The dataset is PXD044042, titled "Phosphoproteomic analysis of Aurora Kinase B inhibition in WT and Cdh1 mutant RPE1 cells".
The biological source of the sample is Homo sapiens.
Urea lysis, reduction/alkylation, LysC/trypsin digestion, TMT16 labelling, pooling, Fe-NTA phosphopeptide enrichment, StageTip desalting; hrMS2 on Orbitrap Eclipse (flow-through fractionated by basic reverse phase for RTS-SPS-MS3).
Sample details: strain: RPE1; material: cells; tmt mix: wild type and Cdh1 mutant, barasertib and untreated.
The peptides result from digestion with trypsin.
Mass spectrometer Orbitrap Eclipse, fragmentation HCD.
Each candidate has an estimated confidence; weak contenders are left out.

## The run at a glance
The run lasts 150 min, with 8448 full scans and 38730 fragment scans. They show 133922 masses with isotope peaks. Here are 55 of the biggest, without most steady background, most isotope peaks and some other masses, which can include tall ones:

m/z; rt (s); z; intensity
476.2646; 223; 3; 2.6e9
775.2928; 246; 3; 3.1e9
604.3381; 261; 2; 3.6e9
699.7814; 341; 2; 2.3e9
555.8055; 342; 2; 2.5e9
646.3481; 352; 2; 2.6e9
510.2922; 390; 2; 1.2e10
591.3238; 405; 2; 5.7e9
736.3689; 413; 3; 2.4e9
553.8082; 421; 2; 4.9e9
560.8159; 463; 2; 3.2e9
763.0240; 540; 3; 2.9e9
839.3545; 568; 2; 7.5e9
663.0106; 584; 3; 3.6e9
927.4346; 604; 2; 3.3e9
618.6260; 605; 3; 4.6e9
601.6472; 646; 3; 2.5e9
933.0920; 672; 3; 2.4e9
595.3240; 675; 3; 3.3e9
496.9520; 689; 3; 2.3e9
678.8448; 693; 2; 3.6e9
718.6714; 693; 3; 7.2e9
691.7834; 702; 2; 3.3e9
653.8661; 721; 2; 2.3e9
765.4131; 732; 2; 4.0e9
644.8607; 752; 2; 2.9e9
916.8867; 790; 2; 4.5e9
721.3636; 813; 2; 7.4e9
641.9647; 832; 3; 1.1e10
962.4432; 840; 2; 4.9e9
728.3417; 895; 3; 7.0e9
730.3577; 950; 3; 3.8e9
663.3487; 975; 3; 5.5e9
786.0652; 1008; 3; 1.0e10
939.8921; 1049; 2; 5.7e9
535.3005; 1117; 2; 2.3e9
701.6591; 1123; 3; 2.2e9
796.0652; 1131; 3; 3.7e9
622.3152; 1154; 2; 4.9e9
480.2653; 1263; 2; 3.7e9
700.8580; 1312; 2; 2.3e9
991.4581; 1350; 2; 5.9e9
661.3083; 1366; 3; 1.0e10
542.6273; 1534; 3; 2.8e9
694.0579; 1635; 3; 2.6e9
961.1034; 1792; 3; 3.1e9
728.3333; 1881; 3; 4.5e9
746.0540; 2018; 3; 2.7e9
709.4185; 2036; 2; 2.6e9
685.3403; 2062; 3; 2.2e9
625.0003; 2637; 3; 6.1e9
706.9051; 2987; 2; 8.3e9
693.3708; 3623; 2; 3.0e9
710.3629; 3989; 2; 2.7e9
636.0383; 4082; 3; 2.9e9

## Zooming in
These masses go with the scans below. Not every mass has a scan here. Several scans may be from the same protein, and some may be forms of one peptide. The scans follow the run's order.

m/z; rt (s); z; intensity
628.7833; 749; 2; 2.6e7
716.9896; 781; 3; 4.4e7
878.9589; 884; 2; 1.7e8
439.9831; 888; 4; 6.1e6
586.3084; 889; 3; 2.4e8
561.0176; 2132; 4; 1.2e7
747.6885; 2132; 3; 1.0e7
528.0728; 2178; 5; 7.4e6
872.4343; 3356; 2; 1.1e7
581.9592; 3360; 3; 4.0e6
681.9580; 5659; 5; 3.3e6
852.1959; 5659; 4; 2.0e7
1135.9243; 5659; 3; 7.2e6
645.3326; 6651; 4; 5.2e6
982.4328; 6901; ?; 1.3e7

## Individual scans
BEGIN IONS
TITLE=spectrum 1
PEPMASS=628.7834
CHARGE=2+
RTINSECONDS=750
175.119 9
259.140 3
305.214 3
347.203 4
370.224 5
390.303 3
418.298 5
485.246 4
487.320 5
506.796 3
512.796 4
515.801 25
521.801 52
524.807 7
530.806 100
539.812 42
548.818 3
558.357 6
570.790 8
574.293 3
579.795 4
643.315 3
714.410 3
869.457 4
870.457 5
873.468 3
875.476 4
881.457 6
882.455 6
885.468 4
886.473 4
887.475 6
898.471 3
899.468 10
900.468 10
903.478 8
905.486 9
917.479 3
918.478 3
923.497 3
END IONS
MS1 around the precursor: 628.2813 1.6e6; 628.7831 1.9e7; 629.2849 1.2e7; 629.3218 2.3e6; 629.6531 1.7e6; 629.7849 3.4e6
Fragment ions: 175.119 is y1 +R, 347.203 is y3 +AT, 418.298 is b1 +(+304.21)-I, 259.140 is y2-NH3, 574.293 is y6-H3PO4, 487.320 is b2-H3PO4, 558.357 is b3-H3PO4, 390.303 is a1, 579.795 is precursor-H3PO4^2, 305.214 is cleaved tag
Best candidate: (+304.21)-IS(+79.97)ASS(+79.97)ATR
Match probability: 60%
Competing matches: (+304.21)-IS(+79.97)AS(+79.97)SATR (prob. 30%)
Protein: Paxillin (PXN, P49023)

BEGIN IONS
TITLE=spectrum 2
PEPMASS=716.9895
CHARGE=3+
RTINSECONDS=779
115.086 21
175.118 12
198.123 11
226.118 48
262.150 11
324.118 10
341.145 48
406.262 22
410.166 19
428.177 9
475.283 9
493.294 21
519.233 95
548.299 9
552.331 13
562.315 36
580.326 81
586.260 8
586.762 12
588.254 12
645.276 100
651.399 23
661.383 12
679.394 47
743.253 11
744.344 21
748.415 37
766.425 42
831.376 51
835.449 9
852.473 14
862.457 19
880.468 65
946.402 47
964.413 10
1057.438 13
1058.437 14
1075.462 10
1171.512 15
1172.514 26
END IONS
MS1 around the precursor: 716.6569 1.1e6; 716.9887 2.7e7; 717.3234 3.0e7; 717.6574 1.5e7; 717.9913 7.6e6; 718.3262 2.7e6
Fragment ions: 175.118 is y1 +R, 262.150 is y2 +S, 519.233 is y4 +PC(+57.02), 743.253 is y6 +GS(+79.97), 406.262 is b1 +(+304.21)-T, 493.294 is b2 +S, 580.326 is b3 +S, 679.394 is b4 +V, 766.425 is b5 +S, 880.468 is b6 +N, 588.254 is y5-H3PO4, 645.276 is y6-H3PO4, 744.344 is y7-H3PO4, 831.376 is y8-H3PO4, 946.402 is y9-H3PO4, 1171.512 is y11-H3PO4, 586.260 is y11-H3PO4^2, 475.283 is b2-H2O, 562.315 is b3-H2O, 661.383 is b4-H2O, 748.415 is b5-H2O, 862.457 is b6-H2O, 552.331 is a3, 651.399 is a4, 852.473 is a6, 198.123 is internal PQ-CO, 226.118 is internal PQ, 341.145 is internal PQD, 428.177 is internal PQDS
Best candidate: (+304.21)-TSSVSNPQDSVGS(+79.97)PC(+57.02)SR
Match probability: 99%
Protein: Paxillin (PXN, P49023)

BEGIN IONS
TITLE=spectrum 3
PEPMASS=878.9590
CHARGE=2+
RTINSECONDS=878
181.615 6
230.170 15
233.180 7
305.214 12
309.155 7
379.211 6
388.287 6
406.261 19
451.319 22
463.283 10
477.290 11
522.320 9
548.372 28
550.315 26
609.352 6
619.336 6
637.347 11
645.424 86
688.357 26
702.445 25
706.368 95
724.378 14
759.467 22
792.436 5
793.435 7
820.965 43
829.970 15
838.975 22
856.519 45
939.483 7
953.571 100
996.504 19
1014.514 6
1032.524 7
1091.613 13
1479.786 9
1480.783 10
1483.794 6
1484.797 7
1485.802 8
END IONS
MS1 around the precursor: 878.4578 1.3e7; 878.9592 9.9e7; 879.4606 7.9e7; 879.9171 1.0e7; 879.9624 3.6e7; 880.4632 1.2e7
Fragment ions: 451.319 is y1 +K(+304.21), 548.372 is y2 +P, 645.424 is y3 +P, 702.445 is y4 +G, 759.467 is y5 +G, 856.519 is y6 +P, 953.571 is y7 +P, 477.290 is y7^2, 406.261 is b1 +(+304.21)-T, 463.283 is b2 +G, 550.315 is b3 +S, 637.347 is b4 +S, 619.336 is b4-H2O, 706.368 is b5-H3PO4, 1014.514 is b9-H3PO4, 522.320 is a3, 609.352 is a4, 829.970 is precursor-H3PO4^2, 309.155 is internal PPGG, 305.214 is cleaved tag
Best candidate: (+304.21)-TGSSS(+79.97)PPGGPPK(+304.21)
Match probability: 98%
Protein: Paxillin (PXN, P49023)

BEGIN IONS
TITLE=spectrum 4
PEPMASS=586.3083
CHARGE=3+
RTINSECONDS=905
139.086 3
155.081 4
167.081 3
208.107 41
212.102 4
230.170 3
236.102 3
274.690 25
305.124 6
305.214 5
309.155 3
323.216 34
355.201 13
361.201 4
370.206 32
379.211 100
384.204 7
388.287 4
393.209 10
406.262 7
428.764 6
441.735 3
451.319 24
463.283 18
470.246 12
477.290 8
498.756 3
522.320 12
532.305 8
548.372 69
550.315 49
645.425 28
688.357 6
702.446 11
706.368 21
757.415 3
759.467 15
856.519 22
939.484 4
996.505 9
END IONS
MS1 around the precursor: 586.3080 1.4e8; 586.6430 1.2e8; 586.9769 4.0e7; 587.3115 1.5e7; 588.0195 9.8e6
Same neutral mass as scan 3, at another charge and at about the same time. Recurring here: that scan's b3, y1, y2, y3, y4, y5, y6 and y7^2.
Fragment ions: 451.319 is y1 +K(+304.21), 548.372 is y2 +P, 274.690 is y2^2, 645.425 is y3 +P, 323.216 is y3^2, 702.446 is y4 +G, 759.467 is y5 +G, 856.519 is y6 +P, 428.764 is y6^2, 477.290 is y7^2 +P, 406.262 is b1 +(+304.21)-T, 463.283 is b2 +G, 550.315 is b3 +S, 532.305 is b3-H2O, 706.368 is b5-H3PO4, 522.320 is a3, 155.081 is internal PG, 212.102 is internal PGG, 309.155 is internal PPGG, 305.214 is cleaved tag
Best candidate: (+304.21)-TGSSS(+79.97)PPGGPPK(+304.21)
Match probability: 90%
Competing matches: (+304.21)-TGSS(+79.97)SPPGGPPK(+304.21) (prob. 5%)
Protein: Paxillin (PXN, P49023)

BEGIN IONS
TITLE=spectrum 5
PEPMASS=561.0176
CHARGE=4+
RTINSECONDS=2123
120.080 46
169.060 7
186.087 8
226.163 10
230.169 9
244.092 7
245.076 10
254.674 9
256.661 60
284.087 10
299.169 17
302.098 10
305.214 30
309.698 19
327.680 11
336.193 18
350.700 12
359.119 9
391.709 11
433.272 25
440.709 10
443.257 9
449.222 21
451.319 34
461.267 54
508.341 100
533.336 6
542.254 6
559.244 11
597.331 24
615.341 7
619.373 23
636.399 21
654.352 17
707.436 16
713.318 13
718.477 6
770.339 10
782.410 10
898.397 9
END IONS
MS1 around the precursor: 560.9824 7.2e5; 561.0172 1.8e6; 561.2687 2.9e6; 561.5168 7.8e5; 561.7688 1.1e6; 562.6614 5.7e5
Fragment ions: 451.319 is y1 +K(+304.21), 226.163 is y1^2, 508.341 is y2 +G, 254.674 is y2^2, 636.399 is y3 +Q, 707.436 is y4 +A, 559.244 is b2 +(+304.21)-SS(+79.97), 713.318 is b4 +PG, 770.339 is b5 +G, 898.397 is b6 +Q, 619.373 is y3-NH3, 461.267 is b2-H3PO4, 615.341 is b4-H3PO4, 186.087 is internal GQ, 244.092 is internal QD, 245.076 is internal DE, 284.087 is internal DEG-H2O, 302.098 is internal DEG, 359.119 is internal DEGG, 120.080 is imm(F), 305.214 is cleaved tag
Best candidate: (+304.21)-SS(+79.97)PGGQDEGGFMAQGK(+304.21)
Match probability: 85%
Competing matches: (+304.21)-S(+79.97)SPGGQDEGGFMAQGK(+304.21) (prob. 10%)
Protein: Paxillin (PXN, P49023)

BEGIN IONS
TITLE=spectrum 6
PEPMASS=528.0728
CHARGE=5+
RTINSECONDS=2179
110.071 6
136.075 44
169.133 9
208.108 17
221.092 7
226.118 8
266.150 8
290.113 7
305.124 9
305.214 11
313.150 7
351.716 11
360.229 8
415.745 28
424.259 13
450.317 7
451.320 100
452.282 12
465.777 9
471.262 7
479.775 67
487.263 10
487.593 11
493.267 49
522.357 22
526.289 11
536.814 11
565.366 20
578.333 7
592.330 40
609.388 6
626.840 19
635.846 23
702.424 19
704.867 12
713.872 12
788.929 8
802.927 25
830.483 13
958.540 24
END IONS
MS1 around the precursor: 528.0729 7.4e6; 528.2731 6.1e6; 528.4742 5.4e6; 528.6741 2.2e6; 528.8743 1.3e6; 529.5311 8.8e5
Fragment ions: 451.320 is y1 +K(+304.21), 522.357 is y2 +A, 609.388 is y3 +S, 452.282 is b1 +(+304.21)-F, 565.366 is b2 +I, 702.424 is b3 +H, 351.716 is b3^2, 830.483 is b4 +Q, 415.745 is b4^2, 958.540 is b5 +Q, 479.775 is b5^2, 592.330 is b7^2 +PQ, 635.846 is b8^2 +S, 471.262 is b5-NH3^2, 626.840 is b8-H2O^2, 713.872 is b10-H3PO4^2, 221.092 is internal YG, 226.118 is internal QP, 313.150 is internal PQS, 110.071 is imm(H), 136.075 is imm(Y), 305.214 is cleaved tag
Best candidate: (+304.21)-FIHQQPQSSS(+79.97)PVYGSSAK(+304.21)
Match probability: 65%
Competing matches: (+304.21)-FIHQQPQS(+79.97)SSPVYGSSAK(+304.21) (prob. 10%); (+304.21)-FIHQQPQSS(+79.97)SPVYGSSAK(+304.21) (prob. 10%); (+304.21)-FIHQQPQSSSPVY(+79.97)GSSAK(+304.21) (prob. 5%)
Protein: Paxillin (PXN, P49023)

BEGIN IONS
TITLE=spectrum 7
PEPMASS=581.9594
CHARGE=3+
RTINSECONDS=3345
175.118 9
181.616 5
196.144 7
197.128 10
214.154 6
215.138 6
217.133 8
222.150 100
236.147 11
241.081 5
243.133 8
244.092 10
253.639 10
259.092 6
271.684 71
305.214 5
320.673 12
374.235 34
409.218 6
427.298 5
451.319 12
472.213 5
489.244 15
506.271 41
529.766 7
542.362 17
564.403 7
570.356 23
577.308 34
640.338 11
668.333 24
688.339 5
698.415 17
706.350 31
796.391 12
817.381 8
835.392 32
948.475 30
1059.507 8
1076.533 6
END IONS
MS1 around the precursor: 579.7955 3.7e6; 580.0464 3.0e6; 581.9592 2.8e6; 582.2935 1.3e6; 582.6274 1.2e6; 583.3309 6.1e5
Fragment ions: 175.118 is y1 +R, 409.218 is y3 +FS, 506.271 is y4 +P, 253.639 is y4^2, 577.308 is y5 +A, 706.350 is y6 +E, 835.392 is y7 +E, 948.475 is y8 +L, 1076.533 is y9 +Q, 472.213 is b1 +(+304.21)-S(+79.97), 668.333 is b3 +PV, 796.391 is b4 +Q, 489.244 is y4-NH3, 688.339 is y6-H2O, 817.381 is y7-H2O, 1059.507 is y9-NH3, 529.766 is y9-H2O^2, 570.356 is b3-H3PO4, 698.415 is b4-H3PO4, 640.338 is a3, 197.128 is internal PV, 215.138 is internal LE-CO, 241.081 is internal EE-H2O, 243.133 is internal LE, 259.092 is internal EE, 305.214 is cleaved tag
Best candidate: (+304.21)-S(+79.97)PVQLEEAPFSR
Match probability: 99%
Protein: Protein phosphatase 1 regulatory subunit 12C (PPP1R12C, Q9BZL4)

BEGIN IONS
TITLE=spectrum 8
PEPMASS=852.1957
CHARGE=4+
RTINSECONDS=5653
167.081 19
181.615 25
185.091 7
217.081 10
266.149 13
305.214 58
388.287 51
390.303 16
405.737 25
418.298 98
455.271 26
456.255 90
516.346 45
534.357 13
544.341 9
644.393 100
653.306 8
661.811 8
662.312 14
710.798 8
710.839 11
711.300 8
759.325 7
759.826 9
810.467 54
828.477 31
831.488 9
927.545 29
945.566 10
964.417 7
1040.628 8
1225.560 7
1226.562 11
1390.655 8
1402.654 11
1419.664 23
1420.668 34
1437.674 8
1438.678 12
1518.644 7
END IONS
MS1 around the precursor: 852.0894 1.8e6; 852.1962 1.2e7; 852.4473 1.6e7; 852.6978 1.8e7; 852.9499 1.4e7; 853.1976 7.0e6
Fragment ions: 456.255 is y4, 710.798 is y12^2, 759.325 is y13^2 +P, 418.298 is b1 +(+304.21)-L, 644.393 is b3 +PE, 828.477 is b5 +PS, 927.545 is b6 +V, 1040.628 is b7 +L, 1225.560 is y11-H3PO4, 661.811 is y12-H3PO4^2, 1419.664 is y13-H3PO4, 810.467 is b5-H2O, 390.303 is a1, 167.081 is internal PS-H2O, 185.091 is internal PS, 217.081 is internal SE, 516.346 is internal TK(+304.21)-H2O, 534.357 is internal TK(+304.21), 305.214 is cleaved tag, 711.300 is y12^2 M+1, 759.826 is y13^2 M+1, 1226.562 is y11-H3PO4 M+1, 1420.668 is y13-H3PO4 M+1
Best candidate: (+304.21)-LPEPSVLSEVTK(+304.21)PPPC(+57.02)LENSS(+79.97)PPSR
Match probability: 75%
Competing matches: (+304.21)-LPEPSVLSEVTK(+304.21)PPPC(+57.02)LENS(+79.97)SPPSR (prob. 15%)
Protein: Protein phosphatase 1 regulatory subunit 12C (PPP1R12C, Q9BZL4)

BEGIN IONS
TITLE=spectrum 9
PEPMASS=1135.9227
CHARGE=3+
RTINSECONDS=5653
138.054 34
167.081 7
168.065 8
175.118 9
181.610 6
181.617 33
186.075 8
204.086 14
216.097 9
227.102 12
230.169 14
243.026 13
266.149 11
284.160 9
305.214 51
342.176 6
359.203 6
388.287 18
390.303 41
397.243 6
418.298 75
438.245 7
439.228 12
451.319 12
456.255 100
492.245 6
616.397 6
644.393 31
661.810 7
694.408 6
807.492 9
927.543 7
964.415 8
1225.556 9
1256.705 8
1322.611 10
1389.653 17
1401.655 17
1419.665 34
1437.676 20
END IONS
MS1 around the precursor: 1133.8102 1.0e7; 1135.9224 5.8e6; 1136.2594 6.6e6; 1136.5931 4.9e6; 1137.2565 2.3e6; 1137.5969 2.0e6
Fragment ions: 175.118 is y1 +R, 359.203 is y3 +PS, 456.255 is y4 +P, 418.298 is b1 +(+304.21)-L, 644.393 is b3 +PE, 927.543 is b6 +PSV, 1256.705 is b9 +LSE, 342.176 is y3-NH3, 438.245 is y4-H2O, 439.228 is y4-NH3, 1225.556 is y11-H3PO4, 1322.611 is y12-H3PO4, 661.810 is y12-H3PO4^2, 1419.665 is y13-H3PO4, 390.303 is a1, 616.397 is a3, 227.102 is internal PE, 266.149 is internal PSV-H2O, 284.160 is internal PSV, 397.243 is internal PSVL, 305.214 is cleaved tag
Best candidate: (+304.21)-LPEPSVLSEVTK(+304.21)PPPC(+57.02)LENSS(+79.97)PPSR
Match probability: 80%
Competing matches: (+304.21)-LPEPSVLSEVTK(+304.21)PPPC(+57.02)LENS(+79.97)SPPSR (prob. 10%)
Protein: Protein phosphatase 1 regulatory subunit 12C (PPP1R12C, Q9BZL4)

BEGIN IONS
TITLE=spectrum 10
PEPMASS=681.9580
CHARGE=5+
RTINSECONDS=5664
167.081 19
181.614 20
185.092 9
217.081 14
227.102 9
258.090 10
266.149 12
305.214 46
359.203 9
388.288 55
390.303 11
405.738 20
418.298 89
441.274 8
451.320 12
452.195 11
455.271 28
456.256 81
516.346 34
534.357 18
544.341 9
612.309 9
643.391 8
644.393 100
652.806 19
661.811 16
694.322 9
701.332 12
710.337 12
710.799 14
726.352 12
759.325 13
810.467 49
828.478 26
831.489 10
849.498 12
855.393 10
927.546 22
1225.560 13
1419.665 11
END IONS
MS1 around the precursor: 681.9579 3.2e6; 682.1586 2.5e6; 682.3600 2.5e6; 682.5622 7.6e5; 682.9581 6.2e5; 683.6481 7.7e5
Fragment ions: 359.203 is y3 +PSR, 456.256 is y4 +P, 710.799 is y12^2, 759.325 is y13^2 +P, 418.298 is b1 +(+304.21)-L, 644.393 is b3 +PE, 828.478 is b5 +PS, 927.546 is b6 +V, 612.309 is y6-H3PO4, 726.352 is y7-H3PO4, 855.393 is y8-H3PO4, 1225.560 is y11-H3PO4, 661.811 is y12-H3PO4^2, 1419.665 is y13-H3PO4, 710.337 is y13-H3PO4^2, 810.467 is b5-H2O, 390.303 is a1, 167.081 is internal PS-H2O, 185.092 is internal PS, 217.081 is internal SE, 227.102 is internal PE, 258.090 is internal PC(+57.02), 452.195 is internal PPPC(+57.02), 516.346 is internal TK(+304.21)-H2O, 534.357 is internal TK(+304.21), 694.322 is internal PPPC(+57.02)LE, 305.214 is cleaved tag
Best candidate: (+304.21)-LPEPSVLSEVTK(+304.21)PPPC(+57.02)LENSS(+79.97)PPSR
Match probability: 80%
Competing matches: (+304.21)-LPEPSVLSEVTK(+304.21)PPPC(+57.02)LENS(+79.97)SPPSR (prob. 15%)
Protein: Protein phosphatase 1 regulatory subunit 12C (PPP1R12C, Q9BZL4)

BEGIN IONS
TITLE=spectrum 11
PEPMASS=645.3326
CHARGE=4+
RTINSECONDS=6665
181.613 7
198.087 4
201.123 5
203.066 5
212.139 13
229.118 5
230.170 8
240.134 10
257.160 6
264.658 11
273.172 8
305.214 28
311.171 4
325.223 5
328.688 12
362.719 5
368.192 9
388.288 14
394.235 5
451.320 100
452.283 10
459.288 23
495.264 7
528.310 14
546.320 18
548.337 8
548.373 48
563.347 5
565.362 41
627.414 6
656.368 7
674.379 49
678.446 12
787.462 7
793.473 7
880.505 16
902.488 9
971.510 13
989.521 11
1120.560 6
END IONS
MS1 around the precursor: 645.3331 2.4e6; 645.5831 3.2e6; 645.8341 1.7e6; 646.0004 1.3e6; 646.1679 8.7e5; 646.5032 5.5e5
Fragment ions: 451.320 is y1 +K(+304.21), 565.362 is y2 +N, 678.446 is y3 +L, 793.473 is y4 +D, 880.505 is y5 +S, 459.288 is b2 +(+304.21)-PG, 546.320 is b3 +S, 674.379 is b4 +Q, 787.462 is b5 +L, 902.488 is b6 +D, 989.521 is b7 +S, 1120.560 is b8 +M, 548.337 is y2-NH3, 528.310 is b3-H2O, 656.368 is b4-H2O, 971.510 is b7-H2O, 201.123 is internal LD-CO, 203.066 is internal DS, 229.118 is internal LD, 305.214 is cleaved tag
Best candidate: (+304.21)-PGSQLDSMLGS(+79.97)LQSDLNK(+304.21)
Match probability: 95%
Protein: Paxillin (PXN, P49023)

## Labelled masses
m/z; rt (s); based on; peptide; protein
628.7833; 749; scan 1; (+304.21)-IS(+79.97)ASS(+79.97)ATR (site uncertain); PXN
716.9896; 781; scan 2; (+304.21)-TSSVSNPQDSVGS(+79.97)PC(+57.02)SR; PXN
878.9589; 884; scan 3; (+304.21)-TGSSS(+79.97)PPGGPPK(+304.21); PXN
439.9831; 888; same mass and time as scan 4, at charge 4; (+304.21)-TGSSS(+79.97)PPGGPPK(+304.21) (site uncertain); PXN
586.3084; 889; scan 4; (+304.21)-TGSSS(+79.97)PPGGPPK(+304.21) (site uncertain); PXN
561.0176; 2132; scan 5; (+304.21)-SS(+79.97)PGGQDEGGFMAQGK(+304.21) (site uncertain); PXN
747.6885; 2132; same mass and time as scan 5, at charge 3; (+304.21)-SS(+79.97)PGGQDEGGFMAQGK(+304.21) (site uncertain); PXN
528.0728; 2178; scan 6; (+304.21)-FIHQQPQSSS(+79.97)PVYGSSAK(+304.21) (site uncertain); PXN
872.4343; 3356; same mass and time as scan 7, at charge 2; (+304.21)-S(+79.97)PVQLEEAPFSR; PPP1R12C
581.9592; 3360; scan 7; (+304.21)-S(+79.97)PVQLEEAPFSR; PPP1R12C
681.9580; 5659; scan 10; (+304.21)-LPEPSVLSEVTK(+304.21)PPPC(+57.02)LENSS(+79.97)PPSR (site uncertain); PPP1R12C
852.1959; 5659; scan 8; (+304.21)-LPEPSVLSEVTK(+304.21)PPPC(+57.02)LENSS(+79.97)PPSR (site uncertain); PPP1R12C
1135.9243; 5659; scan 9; (+304.21)-LPEPSVLSEVTK(+304.21)PPPC(+57.02)LENSS(+79.97)PPSR (site uncertain); PPP1R12C
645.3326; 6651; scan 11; (+304.21)-PGSQLDSMLGS(+79.97)LQSDLNK(+304.21); PXN
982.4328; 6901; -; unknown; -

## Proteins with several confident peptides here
- Scans 1, 2, 3, 4, 5, 6 and 11: 6 peptides of Paxillin (PXN, P49023). These scans cover residues 76-110, 257-264 and 302-347 of its 591 residues.
- Scans 7, 8, 9 and 10: 2 peptides of Protein phosphatase 1 regulatory subunit 12C (PPP1R12C, Q9BZL4). These scans cover residues 407-418 and 479-503 of its 782 residues.